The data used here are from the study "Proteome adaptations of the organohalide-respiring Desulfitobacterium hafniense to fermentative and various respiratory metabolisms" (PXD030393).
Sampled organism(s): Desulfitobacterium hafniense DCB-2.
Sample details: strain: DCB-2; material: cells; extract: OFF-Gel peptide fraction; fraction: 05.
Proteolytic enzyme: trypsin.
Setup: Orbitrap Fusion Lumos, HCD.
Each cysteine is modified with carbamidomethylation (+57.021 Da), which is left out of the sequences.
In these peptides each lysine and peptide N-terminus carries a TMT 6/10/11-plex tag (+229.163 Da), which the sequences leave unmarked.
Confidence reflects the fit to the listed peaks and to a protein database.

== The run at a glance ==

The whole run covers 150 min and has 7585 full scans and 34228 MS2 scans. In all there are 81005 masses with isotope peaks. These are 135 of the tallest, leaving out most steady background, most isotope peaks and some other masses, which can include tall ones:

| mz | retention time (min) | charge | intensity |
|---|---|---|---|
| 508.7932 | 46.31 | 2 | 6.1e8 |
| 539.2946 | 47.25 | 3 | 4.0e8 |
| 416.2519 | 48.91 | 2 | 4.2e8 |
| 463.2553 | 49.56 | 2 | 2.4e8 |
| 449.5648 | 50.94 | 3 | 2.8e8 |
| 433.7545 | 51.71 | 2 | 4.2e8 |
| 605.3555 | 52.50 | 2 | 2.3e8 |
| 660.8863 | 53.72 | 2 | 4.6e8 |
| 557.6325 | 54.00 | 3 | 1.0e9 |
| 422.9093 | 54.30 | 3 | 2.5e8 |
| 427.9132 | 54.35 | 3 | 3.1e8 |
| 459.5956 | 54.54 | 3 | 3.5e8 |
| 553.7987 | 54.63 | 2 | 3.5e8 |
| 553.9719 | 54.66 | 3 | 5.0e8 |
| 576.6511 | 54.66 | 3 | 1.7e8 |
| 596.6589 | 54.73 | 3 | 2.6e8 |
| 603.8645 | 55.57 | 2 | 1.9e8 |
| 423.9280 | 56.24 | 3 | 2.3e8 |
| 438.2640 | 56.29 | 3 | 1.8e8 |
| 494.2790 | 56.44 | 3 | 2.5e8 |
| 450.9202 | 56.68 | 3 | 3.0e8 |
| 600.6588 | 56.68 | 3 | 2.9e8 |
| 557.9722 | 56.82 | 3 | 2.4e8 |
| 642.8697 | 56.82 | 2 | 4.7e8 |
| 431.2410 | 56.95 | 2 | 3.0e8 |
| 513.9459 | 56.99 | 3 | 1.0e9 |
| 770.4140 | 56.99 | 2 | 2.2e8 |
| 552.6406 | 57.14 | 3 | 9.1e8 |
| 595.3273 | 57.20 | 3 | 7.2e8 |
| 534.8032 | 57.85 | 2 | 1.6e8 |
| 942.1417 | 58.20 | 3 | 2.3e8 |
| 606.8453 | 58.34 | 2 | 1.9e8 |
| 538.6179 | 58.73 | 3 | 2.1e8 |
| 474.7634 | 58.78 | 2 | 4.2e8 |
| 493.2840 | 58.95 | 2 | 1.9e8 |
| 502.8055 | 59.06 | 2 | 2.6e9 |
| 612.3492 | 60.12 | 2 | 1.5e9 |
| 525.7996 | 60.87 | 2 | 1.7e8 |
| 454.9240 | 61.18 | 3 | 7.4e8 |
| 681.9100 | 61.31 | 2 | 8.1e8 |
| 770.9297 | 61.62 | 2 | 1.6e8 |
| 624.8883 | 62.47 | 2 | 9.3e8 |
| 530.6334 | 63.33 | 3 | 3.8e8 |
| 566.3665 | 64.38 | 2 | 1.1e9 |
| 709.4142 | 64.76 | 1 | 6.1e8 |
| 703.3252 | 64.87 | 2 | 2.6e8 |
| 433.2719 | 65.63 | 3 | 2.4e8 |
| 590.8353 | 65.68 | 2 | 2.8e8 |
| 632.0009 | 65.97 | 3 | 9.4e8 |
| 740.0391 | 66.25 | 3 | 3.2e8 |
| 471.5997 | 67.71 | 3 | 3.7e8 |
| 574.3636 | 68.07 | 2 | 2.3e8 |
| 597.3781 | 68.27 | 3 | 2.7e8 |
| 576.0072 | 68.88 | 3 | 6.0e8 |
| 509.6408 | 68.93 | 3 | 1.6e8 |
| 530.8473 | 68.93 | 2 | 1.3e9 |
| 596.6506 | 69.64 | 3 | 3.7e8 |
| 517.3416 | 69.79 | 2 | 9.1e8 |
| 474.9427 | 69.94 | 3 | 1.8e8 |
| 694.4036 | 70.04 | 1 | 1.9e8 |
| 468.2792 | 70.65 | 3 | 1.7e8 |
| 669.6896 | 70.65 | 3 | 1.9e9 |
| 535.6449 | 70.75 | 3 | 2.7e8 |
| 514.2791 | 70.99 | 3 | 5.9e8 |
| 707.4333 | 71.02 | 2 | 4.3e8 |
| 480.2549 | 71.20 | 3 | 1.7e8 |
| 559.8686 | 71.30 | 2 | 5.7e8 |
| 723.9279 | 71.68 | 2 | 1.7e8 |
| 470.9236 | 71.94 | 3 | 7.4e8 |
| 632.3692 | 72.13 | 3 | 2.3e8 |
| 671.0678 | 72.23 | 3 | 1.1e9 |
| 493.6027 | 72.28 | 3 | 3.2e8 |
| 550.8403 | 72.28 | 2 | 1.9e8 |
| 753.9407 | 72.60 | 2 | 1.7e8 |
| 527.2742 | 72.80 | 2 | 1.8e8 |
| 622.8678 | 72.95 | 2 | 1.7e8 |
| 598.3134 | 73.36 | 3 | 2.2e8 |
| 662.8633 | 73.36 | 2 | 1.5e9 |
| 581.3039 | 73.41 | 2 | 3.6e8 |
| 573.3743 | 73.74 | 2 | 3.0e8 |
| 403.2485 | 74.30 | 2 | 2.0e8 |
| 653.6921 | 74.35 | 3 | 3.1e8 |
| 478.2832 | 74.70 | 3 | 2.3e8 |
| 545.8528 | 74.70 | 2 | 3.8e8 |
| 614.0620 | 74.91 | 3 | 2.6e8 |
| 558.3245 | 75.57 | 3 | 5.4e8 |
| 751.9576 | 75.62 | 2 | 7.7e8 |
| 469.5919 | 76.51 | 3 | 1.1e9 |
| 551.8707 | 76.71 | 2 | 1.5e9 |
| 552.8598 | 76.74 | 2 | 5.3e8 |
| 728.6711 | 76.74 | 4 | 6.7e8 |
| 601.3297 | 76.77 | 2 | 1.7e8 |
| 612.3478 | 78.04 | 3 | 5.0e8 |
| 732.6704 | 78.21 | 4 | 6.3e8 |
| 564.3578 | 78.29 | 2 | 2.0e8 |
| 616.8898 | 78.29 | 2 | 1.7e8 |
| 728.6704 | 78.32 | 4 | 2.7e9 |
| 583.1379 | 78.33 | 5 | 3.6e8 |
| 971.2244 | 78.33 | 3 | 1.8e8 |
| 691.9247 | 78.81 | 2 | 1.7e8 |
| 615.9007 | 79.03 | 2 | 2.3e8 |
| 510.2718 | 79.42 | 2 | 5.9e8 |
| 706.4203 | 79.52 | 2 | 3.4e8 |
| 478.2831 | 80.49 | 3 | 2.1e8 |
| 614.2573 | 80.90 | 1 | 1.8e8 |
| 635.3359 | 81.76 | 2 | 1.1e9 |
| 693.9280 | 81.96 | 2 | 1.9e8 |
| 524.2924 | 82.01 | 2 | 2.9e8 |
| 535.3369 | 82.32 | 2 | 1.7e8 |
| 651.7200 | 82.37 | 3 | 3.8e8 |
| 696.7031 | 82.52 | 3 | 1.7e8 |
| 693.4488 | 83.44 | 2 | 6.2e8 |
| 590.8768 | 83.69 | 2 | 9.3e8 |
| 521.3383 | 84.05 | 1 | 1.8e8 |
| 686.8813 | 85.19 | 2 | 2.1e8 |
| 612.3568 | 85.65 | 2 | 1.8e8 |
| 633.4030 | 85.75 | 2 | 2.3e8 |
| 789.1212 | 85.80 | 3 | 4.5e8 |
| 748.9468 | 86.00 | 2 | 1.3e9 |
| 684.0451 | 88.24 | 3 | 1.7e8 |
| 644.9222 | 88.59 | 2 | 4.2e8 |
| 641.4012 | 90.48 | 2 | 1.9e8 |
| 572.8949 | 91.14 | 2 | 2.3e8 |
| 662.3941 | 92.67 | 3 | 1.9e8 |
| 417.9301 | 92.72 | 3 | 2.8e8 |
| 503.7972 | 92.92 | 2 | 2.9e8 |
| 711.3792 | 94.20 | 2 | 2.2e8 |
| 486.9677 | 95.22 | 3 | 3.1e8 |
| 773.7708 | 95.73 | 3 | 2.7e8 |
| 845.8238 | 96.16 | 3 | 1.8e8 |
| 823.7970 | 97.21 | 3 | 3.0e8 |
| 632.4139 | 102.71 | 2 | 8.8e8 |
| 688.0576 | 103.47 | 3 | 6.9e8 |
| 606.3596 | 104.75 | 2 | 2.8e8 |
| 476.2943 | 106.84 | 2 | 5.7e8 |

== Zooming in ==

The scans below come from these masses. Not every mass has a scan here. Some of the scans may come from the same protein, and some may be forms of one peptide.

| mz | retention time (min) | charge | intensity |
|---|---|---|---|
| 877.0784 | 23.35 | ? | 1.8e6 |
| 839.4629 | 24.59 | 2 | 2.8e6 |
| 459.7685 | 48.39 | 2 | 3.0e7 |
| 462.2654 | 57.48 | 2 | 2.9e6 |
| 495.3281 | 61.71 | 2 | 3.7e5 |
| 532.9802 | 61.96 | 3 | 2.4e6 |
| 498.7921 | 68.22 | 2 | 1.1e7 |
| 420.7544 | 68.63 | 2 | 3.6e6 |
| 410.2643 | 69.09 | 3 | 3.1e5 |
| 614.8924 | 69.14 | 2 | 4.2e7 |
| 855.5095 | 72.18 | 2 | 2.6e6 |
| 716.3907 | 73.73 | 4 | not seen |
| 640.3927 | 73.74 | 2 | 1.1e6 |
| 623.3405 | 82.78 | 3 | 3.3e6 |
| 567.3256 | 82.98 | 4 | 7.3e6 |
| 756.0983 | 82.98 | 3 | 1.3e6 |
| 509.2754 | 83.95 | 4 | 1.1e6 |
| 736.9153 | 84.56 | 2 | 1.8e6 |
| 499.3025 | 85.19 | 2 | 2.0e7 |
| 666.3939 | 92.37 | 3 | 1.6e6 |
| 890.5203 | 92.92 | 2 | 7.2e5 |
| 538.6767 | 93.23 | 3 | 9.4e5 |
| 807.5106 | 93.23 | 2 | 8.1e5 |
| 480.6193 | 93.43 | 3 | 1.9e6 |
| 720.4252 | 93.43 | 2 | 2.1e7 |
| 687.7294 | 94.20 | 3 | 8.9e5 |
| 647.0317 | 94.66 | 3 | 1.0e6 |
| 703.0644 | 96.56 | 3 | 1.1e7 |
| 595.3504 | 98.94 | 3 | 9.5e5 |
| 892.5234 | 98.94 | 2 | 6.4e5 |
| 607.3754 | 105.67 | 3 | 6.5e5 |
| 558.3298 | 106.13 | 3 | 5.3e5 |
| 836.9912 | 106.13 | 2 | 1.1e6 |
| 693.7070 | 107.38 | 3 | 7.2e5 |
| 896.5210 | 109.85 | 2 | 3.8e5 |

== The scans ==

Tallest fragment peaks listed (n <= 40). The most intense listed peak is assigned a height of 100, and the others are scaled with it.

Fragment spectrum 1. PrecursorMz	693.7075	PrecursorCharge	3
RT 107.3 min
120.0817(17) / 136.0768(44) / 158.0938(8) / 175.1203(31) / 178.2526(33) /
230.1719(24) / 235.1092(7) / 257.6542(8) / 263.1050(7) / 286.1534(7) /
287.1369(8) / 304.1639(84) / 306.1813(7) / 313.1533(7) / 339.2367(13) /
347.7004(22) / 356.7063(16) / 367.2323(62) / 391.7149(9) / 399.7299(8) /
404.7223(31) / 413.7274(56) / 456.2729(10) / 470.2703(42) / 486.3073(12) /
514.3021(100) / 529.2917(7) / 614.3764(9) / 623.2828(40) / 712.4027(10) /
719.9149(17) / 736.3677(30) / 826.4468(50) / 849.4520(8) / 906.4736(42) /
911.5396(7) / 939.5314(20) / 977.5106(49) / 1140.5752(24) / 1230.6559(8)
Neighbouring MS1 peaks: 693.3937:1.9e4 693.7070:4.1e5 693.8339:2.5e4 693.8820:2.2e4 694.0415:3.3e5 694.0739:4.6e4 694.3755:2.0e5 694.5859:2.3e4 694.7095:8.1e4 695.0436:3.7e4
Annotation: b2 514.3021 | y2 304.1639 | b1 367.2323 | b5++ 413.7274 | b5 826.4468 | y9 977.5106 | imm. Y 136.0768 | b6++ 470.2703 | y8 906.4736 | y5 623.2828 | b5-H2O++ 404.7223 | y1 175.1203 | y6 736.3677 | tag ion 230.1719 | y10 1140.5752 | b4-H2O++ 347.7004 | b6 939.5314 | b11-H2O++ 719.9149 | imm. F 120.0817 | b4++ 356.7063 | a1 339.2367 | a2 486.3073 | b4 712.4027 | y7 849.4520 | b9 1230.6559 | b2++ 257.6542 | y1-NH3 158.0938 | y2-NH3 287.1369 | a6 911.5396 | internal PTN 313.1533 | internal FD 263.1050 | internal YA 235.1092 | b3++ 306.1813 | y2-H2O 286.1534
Likeliest peptide: HFPTNLYAGILGFDER
How sure: 99%
Source protein: LemA family protein (Dhaf_0874, B8FX51)

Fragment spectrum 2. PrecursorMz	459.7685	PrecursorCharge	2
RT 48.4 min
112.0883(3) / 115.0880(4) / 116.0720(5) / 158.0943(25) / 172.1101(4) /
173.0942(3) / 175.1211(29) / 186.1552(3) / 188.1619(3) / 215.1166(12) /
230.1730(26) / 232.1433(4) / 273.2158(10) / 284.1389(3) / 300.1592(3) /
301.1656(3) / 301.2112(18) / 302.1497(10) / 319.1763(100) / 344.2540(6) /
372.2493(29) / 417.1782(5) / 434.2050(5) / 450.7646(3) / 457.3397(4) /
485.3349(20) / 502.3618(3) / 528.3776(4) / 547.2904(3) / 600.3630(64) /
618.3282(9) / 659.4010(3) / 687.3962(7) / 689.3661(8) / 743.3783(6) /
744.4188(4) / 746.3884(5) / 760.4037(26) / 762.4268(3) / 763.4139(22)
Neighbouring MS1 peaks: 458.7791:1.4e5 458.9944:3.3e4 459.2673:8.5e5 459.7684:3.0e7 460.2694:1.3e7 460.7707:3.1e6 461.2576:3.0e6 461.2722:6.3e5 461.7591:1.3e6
Annotation: y3 319.1763 | b4 600.3630 | b2 372.2493 | y1 175.1211 | tag ion 230.1730 | y1-NH3 158.0943 | b3 485.3349 | b1 301.2112 | y2-NH3 215.1166 | y3-NH3 302.1497 | a1 273.2158 | y6 618.3282 | b5 687.3962 | a2 344.2540 | y4-NH3 417.1782 | y4 434.2050 | a3 457.3397 | y2 232.1433 | b6 744.4188 | y5 547.2904 | imm. R-NH3 112.0883 | y3-H2O 301.1656 | internal ALD 300.1592 | p-H2O++ 450.7646 | a5 659.4010
Likeliest peptide: AALDSGR
How sure: 99%
Source protein: Extracellular solute-binding protein family 3 (Dhaf_1043, B8FZM9)

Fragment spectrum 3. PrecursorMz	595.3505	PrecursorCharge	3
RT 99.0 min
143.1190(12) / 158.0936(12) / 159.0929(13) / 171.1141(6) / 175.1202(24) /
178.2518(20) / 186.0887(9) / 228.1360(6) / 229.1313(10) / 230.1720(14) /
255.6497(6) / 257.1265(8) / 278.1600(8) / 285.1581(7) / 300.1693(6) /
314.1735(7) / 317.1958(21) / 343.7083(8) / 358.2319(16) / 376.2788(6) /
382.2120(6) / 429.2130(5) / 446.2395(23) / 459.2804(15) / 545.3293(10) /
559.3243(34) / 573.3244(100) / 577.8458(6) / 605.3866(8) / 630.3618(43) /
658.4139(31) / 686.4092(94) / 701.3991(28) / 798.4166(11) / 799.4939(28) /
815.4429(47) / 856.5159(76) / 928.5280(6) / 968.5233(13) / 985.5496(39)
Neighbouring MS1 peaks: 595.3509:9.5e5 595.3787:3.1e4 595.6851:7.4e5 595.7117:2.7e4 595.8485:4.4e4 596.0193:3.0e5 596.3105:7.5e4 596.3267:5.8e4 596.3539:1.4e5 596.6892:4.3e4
Annotation: b3 573.3244 | b4 686.4092 | b6 856.5159 | y8 815.4429 | y6 630.3618 | y10 985.5496 | y5 559.3243 | a4 658.4139 | y7 701.3991 | b5 799.4939 | y1 175.1202 | y4 446.2395 | y3 317.1958 | b1 358.2319 | b2 459.2804 | tag ion 230.1720 | y10-NH3 968.5233 | y1-NH3 158.0936 | internal LG-CO 143.1190 | y8-NH3 798.4166 | y2-NH3 229.1313 | a3 545.3293 | internal NA 186.0887 | internal NAA 257.1265 | internal GLN 285.1581 | internal AIE 314.1735 | y3-NH3 300.1693 | internal NL 228.1360 | internal LG 171.1141 | y9 928.5280 | y4-NH3 429.2130
Likeliest peptide: QTNLLGLNAAIEAAR
How sure: 99%
Source protein: Methyl-accepting chemotaxis sensory transducer (Dhaf_4636, B8FXN6)

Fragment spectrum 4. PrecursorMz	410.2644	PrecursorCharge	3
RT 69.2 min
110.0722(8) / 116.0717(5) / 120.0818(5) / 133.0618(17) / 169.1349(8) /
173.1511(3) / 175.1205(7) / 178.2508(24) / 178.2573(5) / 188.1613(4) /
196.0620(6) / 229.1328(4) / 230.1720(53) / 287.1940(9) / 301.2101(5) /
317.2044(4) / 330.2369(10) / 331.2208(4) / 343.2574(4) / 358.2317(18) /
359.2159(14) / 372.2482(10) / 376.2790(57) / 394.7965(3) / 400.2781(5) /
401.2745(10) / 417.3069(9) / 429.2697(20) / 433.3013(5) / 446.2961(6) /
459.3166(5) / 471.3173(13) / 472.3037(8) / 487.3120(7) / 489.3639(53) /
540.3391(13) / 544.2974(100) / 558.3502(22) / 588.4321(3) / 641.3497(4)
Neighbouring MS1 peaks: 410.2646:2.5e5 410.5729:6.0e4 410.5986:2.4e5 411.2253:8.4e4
Annotation: b4 544.2974 | y1 376.2790 | tag ion 230.1720 | y2 489.3639 | b3 429.2697 | b2 358.2317 | a2 330.2369 | a3 401.2745 | b1 287.1940 | b5 641.3497 | y3 588.4321
Likeliest peptide: GAADPVIK
How sure: 99%
Source protein: Peptide-binding protein (Dhaf_0254, B8G0Q3)

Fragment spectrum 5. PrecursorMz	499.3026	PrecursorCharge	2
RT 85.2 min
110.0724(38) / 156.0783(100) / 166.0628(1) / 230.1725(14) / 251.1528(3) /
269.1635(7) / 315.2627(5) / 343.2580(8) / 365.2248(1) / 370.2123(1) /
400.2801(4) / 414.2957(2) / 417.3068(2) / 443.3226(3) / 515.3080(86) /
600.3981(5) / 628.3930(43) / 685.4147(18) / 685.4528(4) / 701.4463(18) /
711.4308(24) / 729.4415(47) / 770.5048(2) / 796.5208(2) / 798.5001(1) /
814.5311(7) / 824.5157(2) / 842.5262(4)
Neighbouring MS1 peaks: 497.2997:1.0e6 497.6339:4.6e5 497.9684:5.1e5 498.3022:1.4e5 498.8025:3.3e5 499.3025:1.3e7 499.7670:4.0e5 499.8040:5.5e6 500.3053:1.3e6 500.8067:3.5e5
Annotation: y1 156.0783 | b3 515.3080 | b5 729.4415 | b4 628.3930 | imm. H 110.0724 | b5-H2O 711.4308 | a5 701.4463 | tag ion 230.1725 | b1 343.2580 | y2 269.1635 | a6 814.5311 | a4 600.3981 | a1 315.2627 | b2 400.2801 | b6 842.5262 | y2-H2O 251.1528 | b6-H2O 824.5157 | y3 370.2123
Likeliest peptide: LGDLTIH
How sure: 99%
Source protein: Methyl-accepting chemotaxis sensory transducer (Dhaf_4636, B8FXN6)

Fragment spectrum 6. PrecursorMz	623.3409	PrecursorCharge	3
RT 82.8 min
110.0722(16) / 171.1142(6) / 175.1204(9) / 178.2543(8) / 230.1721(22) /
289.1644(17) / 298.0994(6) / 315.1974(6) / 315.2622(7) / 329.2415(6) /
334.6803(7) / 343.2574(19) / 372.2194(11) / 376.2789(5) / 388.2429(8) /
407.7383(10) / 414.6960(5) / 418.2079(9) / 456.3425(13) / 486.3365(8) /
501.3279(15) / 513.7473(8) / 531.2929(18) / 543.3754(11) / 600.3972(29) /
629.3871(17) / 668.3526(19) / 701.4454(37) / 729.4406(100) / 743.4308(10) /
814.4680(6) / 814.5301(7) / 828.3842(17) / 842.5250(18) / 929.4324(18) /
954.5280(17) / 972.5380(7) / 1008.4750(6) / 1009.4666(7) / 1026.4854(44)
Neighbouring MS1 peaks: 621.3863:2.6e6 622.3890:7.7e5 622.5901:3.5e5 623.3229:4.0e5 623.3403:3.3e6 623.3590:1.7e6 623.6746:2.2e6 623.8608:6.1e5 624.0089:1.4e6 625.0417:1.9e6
Annotation: b5 729.4406 | y8 1026.4854 | a5 701.4454 | b4 600.3972 | tag ion 230.1721 | y5 668.3526 | b1 343.2574 | b6 842.5250 | y4 531.2929 | y7 929.4324 | y6 828.3842 | y2 289.1644 | imm. H 110.0722 | b2 456.3425 | b3 543.3754 | y3 418.2079 | y1 175.1204 | y8++ 513.7473 | a6 814.5301 | y5++ 334.6803 | a1 315.2622 | y8-NH3 1009.4666 | internal CH 298.0994 | y8-H2O 1008.4750 | y6++ 414.6960
Likeliest peptide: LLSGEIPTCHLENR
How sure: 99%
Source protein: histidine kinase (Dhaf_1253, B8G195)

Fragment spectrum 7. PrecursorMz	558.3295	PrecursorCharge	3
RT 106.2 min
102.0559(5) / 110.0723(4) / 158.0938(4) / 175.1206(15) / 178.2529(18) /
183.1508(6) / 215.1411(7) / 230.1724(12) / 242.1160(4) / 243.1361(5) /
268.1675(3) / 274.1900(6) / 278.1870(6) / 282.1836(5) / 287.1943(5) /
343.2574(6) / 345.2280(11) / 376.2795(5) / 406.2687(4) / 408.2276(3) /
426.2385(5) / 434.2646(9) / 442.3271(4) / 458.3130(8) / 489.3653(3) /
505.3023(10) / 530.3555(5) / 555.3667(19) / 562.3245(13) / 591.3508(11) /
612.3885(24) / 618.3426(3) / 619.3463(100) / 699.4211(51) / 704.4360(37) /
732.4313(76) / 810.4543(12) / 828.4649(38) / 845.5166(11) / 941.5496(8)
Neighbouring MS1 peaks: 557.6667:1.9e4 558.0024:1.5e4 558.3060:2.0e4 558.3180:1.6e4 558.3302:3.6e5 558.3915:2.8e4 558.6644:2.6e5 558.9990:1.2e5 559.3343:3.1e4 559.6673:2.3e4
Annotation: b5 619.3463 | b6 732.4313 | y7 699.4211 | y8 828.4649 | a6 704.4360 | y6 612.3885 | y5 555.3667 | y1 175.1206 | b4 562.3245 | y8-H2O 810.4543 | tag ion 230.1724 | a5 591.3508 | b7 845.5166 | y3 345.2280 | b3 505.3023 | b2 434.2646 | y9 941.5496 | y4 458.3130 | internal LE-CO 215.1411 | y2 274.1900 | y5++ 278.1870 | internal LE 243.1361 | imm. E 102.0559 | b1 287.1943 | internal PLA 282.1836 | a2 406.2687 | internal SGP 242.1160 | y1-NH3 158.0938 | internal GPL 268.1675
Likeliest peptide: GFAGGLLESGPLAVR
How sure: 99%
Source protein: Methyl-accepting chemotaxis sensory transducer (Dhaf_4636, B8FXN6)

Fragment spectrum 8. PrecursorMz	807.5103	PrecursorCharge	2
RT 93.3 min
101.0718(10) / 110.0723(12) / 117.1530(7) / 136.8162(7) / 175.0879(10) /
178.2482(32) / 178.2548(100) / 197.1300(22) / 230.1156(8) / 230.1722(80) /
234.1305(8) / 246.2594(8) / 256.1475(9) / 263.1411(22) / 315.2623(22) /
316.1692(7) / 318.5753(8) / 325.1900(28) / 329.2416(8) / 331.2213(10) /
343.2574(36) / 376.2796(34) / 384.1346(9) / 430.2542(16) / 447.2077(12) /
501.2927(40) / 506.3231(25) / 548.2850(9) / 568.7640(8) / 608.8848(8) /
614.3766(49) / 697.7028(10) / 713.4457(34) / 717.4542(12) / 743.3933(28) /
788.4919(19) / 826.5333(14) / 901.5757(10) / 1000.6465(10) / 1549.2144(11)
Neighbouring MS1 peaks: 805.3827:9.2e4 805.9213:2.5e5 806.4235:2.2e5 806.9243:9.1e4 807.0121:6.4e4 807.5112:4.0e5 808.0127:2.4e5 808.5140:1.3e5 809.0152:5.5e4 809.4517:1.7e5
Annotation: tag ion 230.1722 | b4 614.3766 | b3 501.2927 | y1 376.2796 | b5 713.4457 | y6 788.4919 | b2 430.2542 | b6 826.5333 | y5 717.4542 | y8 1000.6465 | a1 331.2213 | y7 901.5757
Likeliest peptide: EAALVLAGNGIK
How sure: 99%
Source protein: Phosphoglucomutase (Dhaf_2815, B8FXC0)

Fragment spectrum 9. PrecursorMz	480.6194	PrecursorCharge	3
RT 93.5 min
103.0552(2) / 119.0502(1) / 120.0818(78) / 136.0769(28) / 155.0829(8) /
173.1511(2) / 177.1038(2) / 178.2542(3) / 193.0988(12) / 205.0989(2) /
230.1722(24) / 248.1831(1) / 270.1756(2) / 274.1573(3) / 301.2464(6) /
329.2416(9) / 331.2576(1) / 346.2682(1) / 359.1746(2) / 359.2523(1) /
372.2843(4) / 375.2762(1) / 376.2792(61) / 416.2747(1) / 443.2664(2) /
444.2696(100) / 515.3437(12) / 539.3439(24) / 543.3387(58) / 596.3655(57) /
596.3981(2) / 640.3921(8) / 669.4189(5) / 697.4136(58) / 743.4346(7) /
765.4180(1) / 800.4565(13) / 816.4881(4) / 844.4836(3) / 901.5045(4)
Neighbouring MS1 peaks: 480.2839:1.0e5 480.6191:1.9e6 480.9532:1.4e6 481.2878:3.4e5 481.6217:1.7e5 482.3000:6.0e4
Annotation: b2 444.2696 | imm. F 120.0818 | y1 376.2792 | b5 697.4136 | b3 543.3387 | y3 596.3655 | imm. Y 136.0769 | tag ion 230.1722 | y2 539.3439 | y5 800.4565 | a3 515.3437 | b1 329.2416 | b4 640.3921 | internal PG 155.0829 | y4 743.4346 | a1 301.2464 | a5 669.4189 | a6 816.4881 | b7 901.5045 | b6 844.4836 | internal GF-CO 177.1038 | internal GF 205.0989 | internal PGFG 359.1746 | y2++ 270.1756 | y1-NH3 359.2523 | a2 416.2747
Likeliest peptide: VDVPGFGYK
How sure: 99%
Source protein: Extracellular solute-binding protein family 3 (Dhaf_1043, B8FZM9)

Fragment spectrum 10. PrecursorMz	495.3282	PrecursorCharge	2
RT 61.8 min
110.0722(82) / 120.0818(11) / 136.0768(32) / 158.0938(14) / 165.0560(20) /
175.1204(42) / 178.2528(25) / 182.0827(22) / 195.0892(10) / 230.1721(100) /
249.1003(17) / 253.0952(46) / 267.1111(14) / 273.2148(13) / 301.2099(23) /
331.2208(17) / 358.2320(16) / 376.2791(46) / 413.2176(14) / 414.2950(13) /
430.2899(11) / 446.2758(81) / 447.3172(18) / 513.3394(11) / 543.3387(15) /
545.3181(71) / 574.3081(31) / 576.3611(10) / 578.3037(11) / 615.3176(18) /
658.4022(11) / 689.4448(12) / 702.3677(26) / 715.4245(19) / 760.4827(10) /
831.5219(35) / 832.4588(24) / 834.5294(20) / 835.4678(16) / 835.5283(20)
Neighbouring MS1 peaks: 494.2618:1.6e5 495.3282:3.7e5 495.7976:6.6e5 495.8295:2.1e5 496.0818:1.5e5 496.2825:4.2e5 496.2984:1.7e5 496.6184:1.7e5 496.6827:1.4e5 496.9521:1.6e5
Annotation: -
Likeliest peptide: no peptide assigned

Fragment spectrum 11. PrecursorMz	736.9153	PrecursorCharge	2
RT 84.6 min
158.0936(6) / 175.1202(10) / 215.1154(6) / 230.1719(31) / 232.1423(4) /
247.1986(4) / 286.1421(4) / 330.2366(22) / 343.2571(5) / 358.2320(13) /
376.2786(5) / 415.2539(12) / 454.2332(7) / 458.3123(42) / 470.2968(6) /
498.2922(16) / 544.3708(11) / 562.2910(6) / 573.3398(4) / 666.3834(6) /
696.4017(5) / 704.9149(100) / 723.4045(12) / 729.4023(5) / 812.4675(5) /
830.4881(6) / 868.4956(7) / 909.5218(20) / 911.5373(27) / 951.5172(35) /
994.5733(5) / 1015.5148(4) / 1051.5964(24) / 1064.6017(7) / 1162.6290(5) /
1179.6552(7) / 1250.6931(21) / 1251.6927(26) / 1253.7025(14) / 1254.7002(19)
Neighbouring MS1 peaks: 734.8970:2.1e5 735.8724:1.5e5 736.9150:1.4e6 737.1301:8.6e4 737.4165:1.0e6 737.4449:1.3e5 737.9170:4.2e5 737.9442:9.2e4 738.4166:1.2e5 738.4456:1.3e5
Annotation: p-CH4SO++ 704.9149 | y4 458.3123 | b8-CH4SO 951.5172 | tag ion 230.1719 | y9 911.5373 | y11-CH4SO 1051.5964 | a1 330.2366 | b3-CH4SO 498.2922 | b1 358.2320 | b2 415.2539 | b6-CH4SO 723.4045 | y1 175.1202 | internal PAGID 454.2332 | b9-CH4SO 1064.6017 | b3 562.2910 | y1-NH3 158.0936 | y2-NH3 215.1154 | b5-CH4SO 666.3834 | y10-CH4SO 994.5733 | internal GID 286.1421 | y2 232.1423 | b8 1015.5148 | y5 573.3398
Likeliest peptide: QGM(+15.99)PAGIDLLGR
How sure: 99%
Source protein: Histidine--tRNA ligase (hisS, B8FQR7)

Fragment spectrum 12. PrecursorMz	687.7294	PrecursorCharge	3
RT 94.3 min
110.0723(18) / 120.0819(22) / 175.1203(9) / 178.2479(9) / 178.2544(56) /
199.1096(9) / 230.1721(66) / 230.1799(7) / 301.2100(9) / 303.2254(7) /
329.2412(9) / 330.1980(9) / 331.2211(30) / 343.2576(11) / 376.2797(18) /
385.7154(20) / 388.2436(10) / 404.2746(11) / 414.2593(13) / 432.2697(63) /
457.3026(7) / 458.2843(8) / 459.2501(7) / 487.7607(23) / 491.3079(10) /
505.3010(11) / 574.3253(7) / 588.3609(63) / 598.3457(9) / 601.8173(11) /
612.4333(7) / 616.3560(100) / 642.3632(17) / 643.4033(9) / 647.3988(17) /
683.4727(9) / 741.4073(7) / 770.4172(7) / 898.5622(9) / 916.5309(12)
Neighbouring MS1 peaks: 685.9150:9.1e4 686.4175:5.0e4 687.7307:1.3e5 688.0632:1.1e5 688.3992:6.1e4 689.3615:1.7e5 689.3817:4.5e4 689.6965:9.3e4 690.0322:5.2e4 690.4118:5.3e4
Annotation: tag ion 230.1721 | b6++ 487.7607 | imm. F 120.0819 | b4++ 385.7154 | imm. H 110.0723 | y1 376.2797 | y4 647.3988 | b3 642.3632 | b2 505.3010 | b8++ 601.8173 | y2 491.3079 | b5++ 459.2501 | b4 770.4172
Likeliest peptide: QFHQFGVEVLGVDK
How sure: 99%
Source protein: Histidine--tRNA ligase (hisS, B8FQR7)

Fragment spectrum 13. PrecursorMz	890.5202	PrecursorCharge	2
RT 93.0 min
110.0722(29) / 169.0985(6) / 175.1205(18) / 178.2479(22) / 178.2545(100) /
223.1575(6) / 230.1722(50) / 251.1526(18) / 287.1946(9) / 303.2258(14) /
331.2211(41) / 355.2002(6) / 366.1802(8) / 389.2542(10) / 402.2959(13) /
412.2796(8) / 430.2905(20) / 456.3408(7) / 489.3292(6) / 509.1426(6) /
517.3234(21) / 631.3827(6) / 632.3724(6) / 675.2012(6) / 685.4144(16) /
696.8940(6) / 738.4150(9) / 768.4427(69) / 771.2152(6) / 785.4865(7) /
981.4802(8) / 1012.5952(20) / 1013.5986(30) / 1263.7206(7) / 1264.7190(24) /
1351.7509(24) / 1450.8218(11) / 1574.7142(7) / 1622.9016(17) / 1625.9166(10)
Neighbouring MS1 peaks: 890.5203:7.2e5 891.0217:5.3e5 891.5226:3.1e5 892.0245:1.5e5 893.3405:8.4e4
Annotation: y6 768.4427 | tag ion 230.1722 | b1 331.2211 | imm. H 110.0722 | b3 517.3234 | b2 430.2905 | b8 1012.5952 | internal HL 251.1526 | y1 175.1205 | b5 685.4144 | a1 303.2258 | a2 402.2959 | y3 389.2542 | internal LDH 366.1802 | b2-H2O 412.2796 | y11 1263.7206 | y5 631.3827 | internal VSPA 355.2002 | a3 489.3292 | internal HL-CO 223.1575 | internal PA 169.0985
Likeliest peptide: TVSPAVLDHLETLR
How sure: 99%
Source protein: Formylmethanofuran dehydrogenase subunit E region (Dhaf_2992, B8FYU2)

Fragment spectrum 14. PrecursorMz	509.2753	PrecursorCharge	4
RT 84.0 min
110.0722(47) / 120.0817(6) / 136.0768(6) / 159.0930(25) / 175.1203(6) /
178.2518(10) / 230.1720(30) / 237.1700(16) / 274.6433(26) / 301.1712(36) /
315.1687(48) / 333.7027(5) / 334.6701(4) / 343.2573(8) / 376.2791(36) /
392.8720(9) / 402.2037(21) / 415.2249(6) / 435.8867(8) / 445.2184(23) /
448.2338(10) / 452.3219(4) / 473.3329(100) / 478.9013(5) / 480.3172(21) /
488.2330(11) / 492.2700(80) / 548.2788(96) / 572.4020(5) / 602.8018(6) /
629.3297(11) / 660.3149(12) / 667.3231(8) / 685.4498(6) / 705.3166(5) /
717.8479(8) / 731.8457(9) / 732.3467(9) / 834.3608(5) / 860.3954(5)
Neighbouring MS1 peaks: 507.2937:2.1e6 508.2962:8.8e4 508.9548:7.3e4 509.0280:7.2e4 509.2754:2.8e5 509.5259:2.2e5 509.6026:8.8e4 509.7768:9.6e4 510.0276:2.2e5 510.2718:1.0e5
Annotation: y2 473.3329 | y1 376.2791 | tag ion 230.1720 | y2++ 237.1700 | b1 343.2573 | y3 572.4020
Likeliest peptide: LMSGQGDNMNGQVPK
How sure: 35%
Source protein: Stage V sporulation protein D (Dhaf_4069, B8FT62), if the peptide is right

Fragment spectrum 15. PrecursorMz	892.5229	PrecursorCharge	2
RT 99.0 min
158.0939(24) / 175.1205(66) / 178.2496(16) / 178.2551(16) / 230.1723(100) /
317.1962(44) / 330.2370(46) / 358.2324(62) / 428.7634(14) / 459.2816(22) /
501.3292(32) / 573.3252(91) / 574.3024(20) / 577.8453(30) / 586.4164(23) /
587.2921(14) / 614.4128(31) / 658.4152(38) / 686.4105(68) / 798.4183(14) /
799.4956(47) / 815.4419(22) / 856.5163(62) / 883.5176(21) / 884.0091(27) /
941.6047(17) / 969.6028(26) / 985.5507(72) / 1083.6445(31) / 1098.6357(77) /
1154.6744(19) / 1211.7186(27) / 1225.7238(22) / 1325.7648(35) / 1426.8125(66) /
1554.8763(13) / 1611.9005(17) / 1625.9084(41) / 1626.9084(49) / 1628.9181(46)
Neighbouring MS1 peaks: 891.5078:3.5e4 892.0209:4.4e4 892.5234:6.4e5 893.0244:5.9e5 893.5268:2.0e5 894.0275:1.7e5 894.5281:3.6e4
Same neutral mass as scan 3, in a different charge state and at about the same time. Recurring here: that scan's b3, b4, b5, b6, y1, y3, y8 and y10.
Annotation: tag ion 230.1723 | b3 573.3252 | y11 1098.6357 | y10 985.5507 | b4 686.4105 | y1 175.1205 | y14 1426.8125 | b6 856.5163 | b1 358.2324 | b5 799.4956 | a1 330.2370 | y3 317.1962 | a4 658.4152 | y13 1325.7648 | b8 1083.6445 | y12 1211.7186 | p-NH3++ 884.0091 | b7 969.6028 | y1-NH3 158.0939 | b2 459.2816 | b10 1225.7238 | y8 815.4419 | p-H2O++ 883.5176 | b9 1154.6744 | a7 941.6047 | y8-NH3 798.4183
Likeliest peptide: QTNLLGLNAAIEAAR
How sure: 99%
Source protein: Methyl-accepting chemotaxis sensory transducer (Dhaf_4636, B8FXN6)

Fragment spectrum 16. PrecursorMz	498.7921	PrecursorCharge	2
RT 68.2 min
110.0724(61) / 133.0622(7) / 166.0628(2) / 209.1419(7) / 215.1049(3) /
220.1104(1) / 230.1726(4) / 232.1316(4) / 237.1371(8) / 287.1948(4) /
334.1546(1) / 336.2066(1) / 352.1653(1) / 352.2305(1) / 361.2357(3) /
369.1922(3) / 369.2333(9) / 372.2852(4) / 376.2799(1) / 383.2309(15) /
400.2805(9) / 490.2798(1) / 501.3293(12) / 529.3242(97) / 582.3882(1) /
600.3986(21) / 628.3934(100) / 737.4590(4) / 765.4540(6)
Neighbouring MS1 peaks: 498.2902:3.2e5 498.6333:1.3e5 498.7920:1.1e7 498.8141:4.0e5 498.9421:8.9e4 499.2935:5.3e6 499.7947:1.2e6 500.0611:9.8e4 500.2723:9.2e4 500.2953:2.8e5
Annotation: b4 628.3934 | b3 529.3242 | imm. H 110.0724 | a4 600.3986 | b5++ 383.2309 | a3 501.3293 | b2 400.2805 | internal VH 237.1371 | y1 133.0622 | internal VH-CO 209.1419 | b5 765.4540 | a2 372.2852 | a5 737.4590 | tag ion 230.1726 | y2 232.1316 | b1 287.1948 | y3 369.1922 | y2-NH3 215.1049 | p-NH3++ 490.2798 | y3-NH3 352.1653 | internal VHV 336.2066
Likeliest peptide: GLEVHVN
How sure: 99%
Source protein: Histidine--tRNA ligase (hisS, B8FQR7)

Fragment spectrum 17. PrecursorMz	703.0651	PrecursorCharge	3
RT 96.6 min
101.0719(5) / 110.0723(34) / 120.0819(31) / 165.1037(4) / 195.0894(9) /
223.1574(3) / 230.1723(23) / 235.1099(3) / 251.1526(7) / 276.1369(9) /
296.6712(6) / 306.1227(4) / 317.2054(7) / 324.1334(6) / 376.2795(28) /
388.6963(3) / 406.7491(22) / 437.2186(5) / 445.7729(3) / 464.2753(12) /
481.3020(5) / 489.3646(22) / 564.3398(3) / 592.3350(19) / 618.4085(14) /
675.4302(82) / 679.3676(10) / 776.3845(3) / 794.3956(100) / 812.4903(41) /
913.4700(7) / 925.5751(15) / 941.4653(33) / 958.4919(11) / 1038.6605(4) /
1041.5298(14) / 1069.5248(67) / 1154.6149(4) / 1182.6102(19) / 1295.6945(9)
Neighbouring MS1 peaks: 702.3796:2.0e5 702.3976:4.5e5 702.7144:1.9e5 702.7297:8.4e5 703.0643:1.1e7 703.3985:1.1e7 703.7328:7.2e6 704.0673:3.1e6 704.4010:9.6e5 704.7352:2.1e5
Annotation: b5 794.3956 | y4 675.4302 | b7 1069.5248 | y5 812.4903 | imm. H 110.0723 | b6 941.4653 | imm. F 120.0819 | y1 376.2795 | tag ion 230.1723 | y2 489.3646 | y5++ 406.7491 | b8 1182.6102 | b3 592.3350 | y6 925.5751 | a7 1041.5298 | y3 618.4085 | b2 464.2753 | b4 679.3676 | internal FQ 276.1369 | b9 1295.6945 | internal HG 195.0894 | b1 317.2054 | a6 913.4700 | internal LH 251.1526 | internal HGE 324.1334 | imm. Q 101.0719 | internal LHGE 437.2186 | a8 1154.6149 | internal HGE-H2O 306.1227 | y7 1038.6605 | a3 564.3398 | b5-H2O 776.3845 | internal LH-CO 223.1574
Likeliest peptide: SFQSDFQILHGEIK
How sure: 99%
Source protein: Uncharacterized protein (Dhaf_0862, B8FX39)

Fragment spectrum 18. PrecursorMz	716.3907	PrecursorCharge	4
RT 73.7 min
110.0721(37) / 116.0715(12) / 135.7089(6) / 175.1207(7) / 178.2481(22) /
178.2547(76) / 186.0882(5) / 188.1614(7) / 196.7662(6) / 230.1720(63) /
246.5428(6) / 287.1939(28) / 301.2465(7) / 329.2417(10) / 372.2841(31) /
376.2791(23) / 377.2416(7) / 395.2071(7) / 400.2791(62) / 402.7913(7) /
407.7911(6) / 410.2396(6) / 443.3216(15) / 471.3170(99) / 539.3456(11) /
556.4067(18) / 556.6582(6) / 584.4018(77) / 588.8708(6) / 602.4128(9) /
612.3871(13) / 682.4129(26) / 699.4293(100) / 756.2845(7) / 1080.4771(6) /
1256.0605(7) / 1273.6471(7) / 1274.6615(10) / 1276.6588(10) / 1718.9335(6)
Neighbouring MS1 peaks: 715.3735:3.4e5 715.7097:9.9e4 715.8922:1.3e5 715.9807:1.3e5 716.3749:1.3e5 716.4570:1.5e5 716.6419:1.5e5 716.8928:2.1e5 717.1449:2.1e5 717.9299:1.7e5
Annotation: -
Likeliest peptide: not identified

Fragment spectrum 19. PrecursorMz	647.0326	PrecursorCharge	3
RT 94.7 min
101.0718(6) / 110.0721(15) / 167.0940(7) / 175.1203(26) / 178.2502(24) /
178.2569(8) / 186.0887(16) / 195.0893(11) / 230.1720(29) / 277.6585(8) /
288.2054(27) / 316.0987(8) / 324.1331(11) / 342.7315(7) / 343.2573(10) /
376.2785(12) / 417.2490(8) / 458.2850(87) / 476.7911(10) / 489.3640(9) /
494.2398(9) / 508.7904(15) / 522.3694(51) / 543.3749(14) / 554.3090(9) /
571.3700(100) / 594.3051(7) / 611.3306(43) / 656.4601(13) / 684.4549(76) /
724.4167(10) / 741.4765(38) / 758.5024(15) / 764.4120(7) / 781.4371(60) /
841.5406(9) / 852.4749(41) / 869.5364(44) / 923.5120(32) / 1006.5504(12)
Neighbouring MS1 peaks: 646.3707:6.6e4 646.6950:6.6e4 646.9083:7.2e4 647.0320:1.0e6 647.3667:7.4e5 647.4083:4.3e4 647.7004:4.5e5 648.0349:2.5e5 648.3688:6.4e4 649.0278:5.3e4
Annotation: b3 571.3700 | b2 458.2850 | b4 684.4549 | y7 781.4371 | b6 869.5364 | y5 611.3306 | y8 852.4749 | b5 741.4765 | y9 923.5120 | tag ion 230.1720 | y2 288.2054 | y1 175.1203 | internal GQ 186.0887 | imm. H 110.0721 | a3 543.3749 | a4 656.4601 | y10-CH4SO 1006.5504 | internal GH 195.0893 | internal GHE 324.1331 | y6 724.4167 | b1 343.2573 | y4 554.3090 | a6 841.5406 | y3 417.2490 | y4++ 277.6585 | y5-NH3 594.3051 | internal GH-CO 167.0940 | y7-NH3 764.4120 | imm. Q 101.0718
Likeliest peptide: LDLIGQM(+15.99)AAGIGHEIR
How sure: 99%
Source protein: histidine kinase (Dhaf_1253, B8G195)

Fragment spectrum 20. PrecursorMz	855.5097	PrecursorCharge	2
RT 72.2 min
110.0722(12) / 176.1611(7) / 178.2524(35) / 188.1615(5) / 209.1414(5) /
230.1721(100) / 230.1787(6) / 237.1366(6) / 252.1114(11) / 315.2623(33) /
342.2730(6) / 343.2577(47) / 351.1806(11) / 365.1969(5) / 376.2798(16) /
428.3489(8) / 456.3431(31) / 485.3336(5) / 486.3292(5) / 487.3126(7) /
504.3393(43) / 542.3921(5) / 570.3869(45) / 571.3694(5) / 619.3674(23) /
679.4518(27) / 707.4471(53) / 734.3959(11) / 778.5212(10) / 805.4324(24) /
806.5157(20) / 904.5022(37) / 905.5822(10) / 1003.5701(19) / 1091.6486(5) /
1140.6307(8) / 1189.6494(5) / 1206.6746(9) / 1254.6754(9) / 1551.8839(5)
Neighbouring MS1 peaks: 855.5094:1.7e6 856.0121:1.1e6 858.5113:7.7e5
Annotation: tag ion 230.1721 | b4 707.4471 | b1 343.2577 | b3 570.3869 | y2 504.3393 | y6 904.5022 | a1 315.2623 | b2 456.3431 | a4 679.4518 | y5 805.4324 | y3 619.3674 | b5 806.5157 | y7 1003.5701 | y1 376.2798 | imm. H 110.0722 | y4 734.3959 | internal NHV 351.1806 | internal NH 252.1114 | b6 905.5822 | a5 778.5212 | b9 1206.6746 | y9 1254.6754 | y8 1140.6307 | a2 428.3489 | y2-NH3 487.3126 | internal HV 237.1366 | internal HV-CO 209.1414 | b8 1091.6486 | a3 542.3921 | internal INH 365.1969 | y2-H2O 486.3292 | b9-NH3 1189.6494
Likeliest peptide: LINHVVADDQK
How sure: 99%
Source protein: Hemerythrin-like metal-binding protein (Dhaf_2262, B8FST2)

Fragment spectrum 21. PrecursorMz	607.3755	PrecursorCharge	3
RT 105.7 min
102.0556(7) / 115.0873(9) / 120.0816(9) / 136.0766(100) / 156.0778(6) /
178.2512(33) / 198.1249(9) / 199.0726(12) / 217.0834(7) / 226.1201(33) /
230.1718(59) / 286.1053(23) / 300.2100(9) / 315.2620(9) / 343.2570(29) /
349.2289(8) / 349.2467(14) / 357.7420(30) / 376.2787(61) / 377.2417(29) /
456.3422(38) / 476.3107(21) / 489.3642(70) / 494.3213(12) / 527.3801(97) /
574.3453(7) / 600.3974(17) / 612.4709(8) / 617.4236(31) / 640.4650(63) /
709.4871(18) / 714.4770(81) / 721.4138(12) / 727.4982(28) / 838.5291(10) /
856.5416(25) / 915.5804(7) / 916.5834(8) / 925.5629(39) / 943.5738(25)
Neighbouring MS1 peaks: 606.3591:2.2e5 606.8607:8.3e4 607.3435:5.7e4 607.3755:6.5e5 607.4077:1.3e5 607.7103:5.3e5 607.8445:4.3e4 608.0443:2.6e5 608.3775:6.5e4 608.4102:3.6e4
Annotation: imm. Y 136.0766 | b3 527.3801 | y4 714.4770 | y2 489.3642 | b4 640.4650 | y1 376.2787 | tag ion 230.1718 | b7-H2O 925.5629 | b2 456.3422 | internal PQ 226.1201 | y3 617.4236 | y4++ 357.7420 | b1 343.2570 | b5 727.4982 | b7 943.5738 | b6 856.5416 | b5-H2O 709.4871 | y3-NH3 600.3974 | internal SE-H2O 199.0726 | b6-H2O 838.5291 | internal PQ-CO 198.1249 | a1 315.2620 | a4 612.4709 | a7 isotope 916.5834 | y4-NH3++ 349.2289 | internal SE 217.0834 | a7 915.5804 | imm. E 102.0556
Likeliest peptide: LLAISESYPQLK
How sure: 99%
Source protein: LemA family protein (Dhaf_0874, B8FX51)

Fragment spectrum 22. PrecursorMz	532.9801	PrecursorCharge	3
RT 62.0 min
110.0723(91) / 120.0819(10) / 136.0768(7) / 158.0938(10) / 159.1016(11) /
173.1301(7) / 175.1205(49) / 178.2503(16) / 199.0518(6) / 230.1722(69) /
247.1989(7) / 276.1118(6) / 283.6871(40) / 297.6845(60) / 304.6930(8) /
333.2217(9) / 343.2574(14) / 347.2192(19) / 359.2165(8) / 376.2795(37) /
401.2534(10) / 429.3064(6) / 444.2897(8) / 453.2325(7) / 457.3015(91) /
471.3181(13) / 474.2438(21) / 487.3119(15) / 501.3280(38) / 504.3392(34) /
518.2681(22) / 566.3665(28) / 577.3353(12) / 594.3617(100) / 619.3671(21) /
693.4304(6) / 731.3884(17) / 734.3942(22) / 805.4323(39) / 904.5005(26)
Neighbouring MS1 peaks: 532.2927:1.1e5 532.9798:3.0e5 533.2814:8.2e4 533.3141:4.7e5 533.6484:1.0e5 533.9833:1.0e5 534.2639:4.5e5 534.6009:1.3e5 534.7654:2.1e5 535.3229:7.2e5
Against scan 20, this peptide measures about 113.09 Da lighter. Shared peaks include that scan's b1, y1, y2, y3, y4, y5 and y6. Shifted by that mass: that scan's b3 to 457.3015 (b2 here), b4 to 594.3617 (b3 here), b5 to 693.4304 (b4 here).
Annotation: b3 594.3617 | b2 457.3015 | imm. H 110.0723 | tag ion 230.1722 | b3++ 297.6845 | y5 805.4323 | y1 376.2795 | y2 504.3392 | a3 566.3665 | y6 904.5005 | y4 734.3942 | y3 619.3671 | b4++ 347.2192 | y2-NH3 487.3119 | b1 343.2574 | b3-NH3 577.3353 | b4 693.4304 | a2 429.3064
Likeliest peptide: INHVVADDQK
How sure: 99%
Source protein: Hemerythrin-like metal-binding protein (Dhaf_2262, B8FST2)

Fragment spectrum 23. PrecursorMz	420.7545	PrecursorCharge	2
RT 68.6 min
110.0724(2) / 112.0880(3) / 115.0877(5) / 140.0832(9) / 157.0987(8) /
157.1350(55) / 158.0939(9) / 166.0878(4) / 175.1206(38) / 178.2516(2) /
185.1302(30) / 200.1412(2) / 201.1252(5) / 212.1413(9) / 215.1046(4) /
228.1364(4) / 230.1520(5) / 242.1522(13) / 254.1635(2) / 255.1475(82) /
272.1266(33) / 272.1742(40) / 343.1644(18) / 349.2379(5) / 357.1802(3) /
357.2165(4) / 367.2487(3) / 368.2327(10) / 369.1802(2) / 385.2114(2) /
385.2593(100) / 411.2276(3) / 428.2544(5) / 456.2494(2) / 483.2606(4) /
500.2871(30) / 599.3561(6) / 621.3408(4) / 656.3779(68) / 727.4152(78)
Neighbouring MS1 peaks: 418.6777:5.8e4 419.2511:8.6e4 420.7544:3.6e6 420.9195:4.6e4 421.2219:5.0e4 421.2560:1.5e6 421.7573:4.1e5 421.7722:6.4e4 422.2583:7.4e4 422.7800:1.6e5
Annotation: -
Likeliest peptide: not identified

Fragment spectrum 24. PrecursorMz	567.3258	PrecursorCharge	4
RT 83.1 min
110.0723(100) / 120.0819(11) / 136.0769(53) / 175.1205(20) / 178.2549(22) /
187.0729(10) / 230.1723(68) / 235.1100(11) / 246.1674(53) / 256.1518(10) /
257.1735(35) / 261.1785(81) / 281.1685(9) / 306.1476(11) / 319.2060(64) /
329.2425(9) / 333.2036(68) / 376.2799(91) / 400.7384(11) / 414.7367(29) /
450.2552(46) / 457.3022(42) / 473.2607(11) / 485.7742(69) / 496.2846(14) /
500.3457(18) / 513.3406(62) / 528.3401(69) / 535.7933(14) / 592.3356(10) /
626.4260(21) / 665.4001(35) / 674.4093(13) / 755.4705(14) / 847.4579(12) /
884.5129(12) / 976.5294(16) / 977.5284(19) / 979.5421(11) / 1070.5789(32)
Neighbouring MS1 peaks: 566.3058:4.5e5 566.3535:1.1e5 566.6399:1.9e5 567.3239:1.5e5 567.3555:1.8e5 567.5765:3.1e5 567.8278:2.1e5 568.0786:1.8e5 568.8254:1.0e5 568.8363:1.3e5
Annotation: imm. H 110.0723 | y1 376.2799 | b3 528.3401 | b7++ 485.7742 | tag ion 230.1723 | b4++ 333.2036 | y2 513.3406 | imm. Y 136.0769 | b6++ 450.2552 | b2 457.3022 | y2++ 257.1735 | b4 665.4001 | y7 1070.5789 | b5++ 414.7367 | y3 626.4260 | a3 500.3457 | y7++ 535.7933 | y4 755.4705 | y5 884.5129 | internal YA 235.1100 | internal YAA 306.1476 | internal GE 187.0729 | y8++ 592.3356 | b1 329.2425
Likeliest peptide: VQAHYAAILGEEELHK
How sure: 99%
Source protein: Histidine--tRNA ligase (hisS, B8FQR7)

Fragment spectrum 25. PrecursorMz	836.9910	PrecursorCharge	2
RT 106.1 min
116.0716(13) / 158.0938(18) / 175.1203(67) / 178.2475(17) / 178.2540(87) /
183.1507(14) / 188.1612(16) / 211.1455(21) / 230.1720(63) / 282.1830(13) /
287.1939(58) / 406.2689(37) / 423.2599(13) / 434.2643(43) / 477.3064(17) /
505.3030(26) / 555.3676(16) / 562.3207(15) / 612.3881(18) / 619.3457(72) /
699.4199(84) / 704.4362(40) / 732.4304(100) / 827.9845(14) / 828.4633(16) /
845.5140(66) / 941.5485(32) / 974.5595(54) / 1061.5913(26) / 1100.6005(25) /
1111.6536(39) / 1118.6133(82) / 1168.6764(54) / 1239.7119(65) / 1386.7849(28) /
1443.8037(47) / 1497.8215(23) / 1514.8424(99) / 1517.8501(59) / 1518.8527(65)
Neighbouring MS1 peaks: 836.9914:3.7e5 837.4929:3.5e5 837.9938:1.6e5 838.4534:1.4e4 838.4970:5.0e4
The same neutral mass as scan 7, at another charge and at about the same time. Shared peaks include scan 7's b6, b7, y1, y5, y6, y7, y8 and y9.
Annotation: b6 732.4304 | y7 699.4199 | b10 1118.6133 | b5 619.3457 | y1 175.1203 | b7 845.5140 | y13 1239.7119 | tag ion 230.1720 | b1 287.1939 | b8 974.5595 | y12 1168.6764 | b2 434.2643 | a6 704.4362 | y11 1111.6536 | a2 406.2689 | y9 941.5485 | y14 1386.7849 | b9 1061.5913 | b3 505.3030 | b10-H2O 1100.6005 | internal PL 211.1455 | y6 612.3881 | y1-NH3 158.0938 | a3 477.3064 | y5 555.3676 | y8 828.4633 | b4 562.3207 | p-H2O++ 827.9845 | internal PL-CO 183.1507 | internal PLA 282.1830
Likeliest peptide: GFAGGLLESGPLAVR
How sure: 99%
Source protein: Methyl-accepting chemotaxis sensory transducer (Dhaf_4636, B8FXN6)

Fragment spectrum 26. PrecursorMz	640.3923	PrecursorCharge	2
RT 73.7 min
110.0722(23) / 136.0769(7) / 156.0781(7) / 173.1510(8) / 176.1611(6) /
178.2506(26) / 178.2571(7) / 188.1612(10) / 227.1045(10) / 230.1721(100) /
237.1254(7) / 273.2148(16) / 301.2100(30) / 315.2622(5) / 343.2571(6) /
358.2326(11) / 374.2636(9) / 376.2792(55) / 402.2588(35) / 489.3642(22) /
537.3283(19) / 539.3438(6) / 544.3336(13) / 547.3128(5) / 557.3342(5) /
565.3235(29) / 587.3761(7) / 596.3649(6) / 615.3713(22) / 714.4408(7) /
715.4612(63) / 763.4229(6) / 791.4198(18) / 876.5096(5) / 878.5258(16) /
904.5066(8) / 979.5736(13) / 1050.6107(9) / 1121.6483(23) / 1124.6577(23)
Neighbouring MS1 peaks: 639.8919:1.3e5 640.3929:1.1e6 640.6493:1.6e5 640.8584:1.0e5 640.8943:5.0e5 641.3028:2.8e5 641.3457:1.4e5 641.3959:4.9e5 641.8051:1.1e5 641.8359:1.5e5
Annotation: tag ion 230.1721 | y4 715.4612 | y1 376.2792 | b2 402.2588 | b1 301.2100 | b3 565.3235 | y2 489.3642 | a3 537.3283 | b5 791.4198 | a1 273.2148 | y5 878.5258 | y6 979.5736 | y4++ 358.2326 | internal PE 227.1045 | a2 374.2636 | b6 904.5066 | imm. Y 136.0769 | a5 763.4229 | b3-H2O 547.3128 | a6 876.5096
Likeliest peptide: ATYPEIK
How sure: 95%
Source protein: Extracellular solute-binding protein family 3 (Dhaf_1043, B8FZM9)

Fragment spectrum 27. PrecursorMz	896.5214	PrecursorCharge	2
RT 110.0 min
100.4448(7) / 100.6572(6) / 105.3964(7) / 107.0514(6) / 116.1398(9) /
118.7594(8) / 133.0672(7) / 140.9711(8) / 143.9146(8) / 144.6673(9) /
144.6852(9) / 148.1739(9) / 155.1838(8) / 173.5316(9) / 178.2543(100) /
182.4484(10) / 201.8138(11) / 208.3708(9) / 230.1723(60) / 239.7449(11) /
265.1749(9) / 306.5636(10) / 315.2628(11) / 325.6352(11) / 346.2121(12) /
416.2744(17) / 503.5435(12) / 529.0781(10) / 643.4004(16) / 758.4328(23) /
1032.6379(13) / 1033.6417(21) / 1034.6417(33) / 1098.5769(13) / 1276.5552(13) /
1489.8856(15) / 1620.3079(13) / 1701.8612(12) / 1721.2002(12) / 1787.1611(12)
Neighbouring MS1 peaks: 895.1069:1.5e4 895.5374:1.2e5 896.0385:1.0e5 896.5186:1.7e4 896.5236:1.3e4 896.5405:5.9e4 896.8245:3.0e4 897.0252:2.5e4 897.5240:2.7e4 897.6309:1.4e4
Annotation: -
Likeliest peptide: no peptide assigned

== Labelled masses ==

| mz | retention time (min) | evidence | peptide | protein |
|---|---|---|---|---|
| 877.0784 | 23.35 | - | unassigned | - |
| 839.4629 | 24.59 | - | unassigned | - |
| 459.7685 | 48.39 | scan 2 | AALDSGR | Extracellular solute-binding protein family 3 (B8FZM9) |
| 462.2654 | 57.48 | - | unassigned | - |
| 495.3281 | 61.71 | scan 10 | unassigned | - |
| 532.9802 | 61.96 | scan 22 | INHVVADDQK | Hemerythrin-like metal-binding protein (B8FST2) |
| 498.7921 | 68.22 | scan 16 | GLEVHVN | hisS |
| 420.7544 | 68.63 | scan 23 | unassigned | - |
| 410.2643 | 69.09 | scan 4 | GAADPVIK | Peptide-binding protein (B8G0Q3) |
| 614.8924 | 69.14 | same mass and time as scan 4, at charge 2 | GAADPVIK | Peptide-binding protein (B8G0Q3) |
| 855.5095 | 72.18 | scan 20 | LINHVVADDQK | Hemerythrin-like metal-binding protein (B8FST2) |
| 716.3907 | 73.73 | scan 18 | unassigned | - |
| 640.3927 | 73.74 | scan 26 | ATYPEIK | Extracellular solute-binding protein family 3 (B8FZM9) |
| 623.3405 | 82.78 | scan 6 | LLSGEIPTCHLENR | histidine kinase (B8G195) |
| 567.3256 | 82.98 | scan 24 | VQAHYAAILGEEELHK | hisS |
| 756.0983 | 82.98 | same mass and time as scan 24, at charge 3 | VQAHYAAILGEEELHK | hisS |
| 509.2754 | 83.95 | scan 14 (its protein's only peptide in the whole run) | LMSGQGDNMNGQVPK (only a guess) | Stage V sporulation protein D (B8FT62), if the peptide is right (rests on one peptide) |
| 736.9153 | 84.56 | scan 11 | QGM(+15.99)PAGIDLLGR | hisS |
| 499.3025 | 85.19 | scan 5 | LGDLTIH | Methyl-accepting chemotaxis sensory transducer (B8FXN6) |
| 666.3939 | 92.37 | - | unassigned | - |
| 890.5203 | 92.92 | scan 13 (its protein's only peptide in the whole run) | TVSPAVLDHLETLR | Formylmethanofuran dehydrogenase subunit E region (B8FYU2) (rests on one peptide) |
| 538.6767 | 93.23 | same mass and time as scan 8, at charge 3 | EAALVLAGNGIK | Phosphoglucomutase (B8FXC0) |
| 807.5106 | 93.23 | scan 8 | EAALVLAGNGIK | Phosphoglucomutase (B8FXC0) |
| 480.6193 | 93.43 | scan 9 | VDVPGFGYK | Extracellular solute-binding protein family 3 (B8FZM9) |
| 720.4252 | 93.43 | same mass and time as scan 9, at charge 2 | VDVPGFGYK | Extracellular solute-binding protein family 3 (B8FZM9) |
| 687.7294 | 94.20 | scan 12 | QFHQFGVEVLGVDK | hisS |
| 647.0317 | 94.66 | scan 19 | LDLIGQM(+15.99)AAGIGHEIR | histidine kinase (B8G195) |
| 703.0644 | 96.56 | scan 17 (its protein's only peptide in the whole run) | SFQSDFQILHGEIK | Uncharacterized protein (B8FX39) (rests on one peptide) |
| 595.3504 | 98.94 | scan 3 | QTNLLGLNAAIEAAR | Methyl-accepting chemotaxis sensory transducer (B8FXN6) |
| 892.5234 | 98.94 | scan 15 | QTNLLGLNAAIEAAR | Methyl-accepting chemotaxis sensory transducer (B8FXN6) |
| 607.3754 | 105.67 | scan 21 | LLAISESYPQLK | LemA family protein (B8FX51) |
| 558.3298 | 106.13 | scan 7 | GFAGGLLESGPLAVR | Methyl-accepting chemotaxis sensory transducer (B8FXN6) |
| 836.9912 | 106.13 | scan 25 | GFAGGLLESGPLAVR | Methyl-accepting chemotaxis sensory transducer (B8FXN6) |
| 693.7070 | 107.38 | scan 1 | HFPTNLYAGILGFDER | LemA family protein (B8FX51) |
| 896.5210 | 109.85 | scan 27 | unassigned | - |

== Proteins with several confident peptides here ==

- Scans 1 and 21: 2 peptides of LemA family protein (Dhaf_0874, B8FX51). These scans cover residues 101-112 and 151-166 of its 185 residues.
- Scans 2, 9 and 26: 3 peptides of Extracellular solute-binding protein family 3 (Dhaf_1043, B8FZM9). These scans cover residues 63-71 and 197-210 of its 278 residues.
- Scans 3, 5, 7, 15 and 25: 3 peptides of Methyl-accepting chemotaxis sensory transducer (Dhaf_4636, B8FXN6). These scans cover residues 112-118, 157-171 and 260-274 of its 356 residues.
- Scans 6 and 19: 2 peptides of histidine kinase (Dhaf_1253, B8G195). These scans cover residues 71-84 and 421-436 of its 638 residues.
- Scans 11, 12, 16 and 24: 4 peptides of Histidine--tRNA ligase (hisS, B8FQR7). These scans cover residues 123-136, 158-164, 352-363 and 375-390 of its 424 residues.
- Scans 20 and 22: 2 peptides of Hemerythrin-like metal-binding protein (Dhaf_2262, B8FST2). These scans cover residues 117-127 of its 139 residues.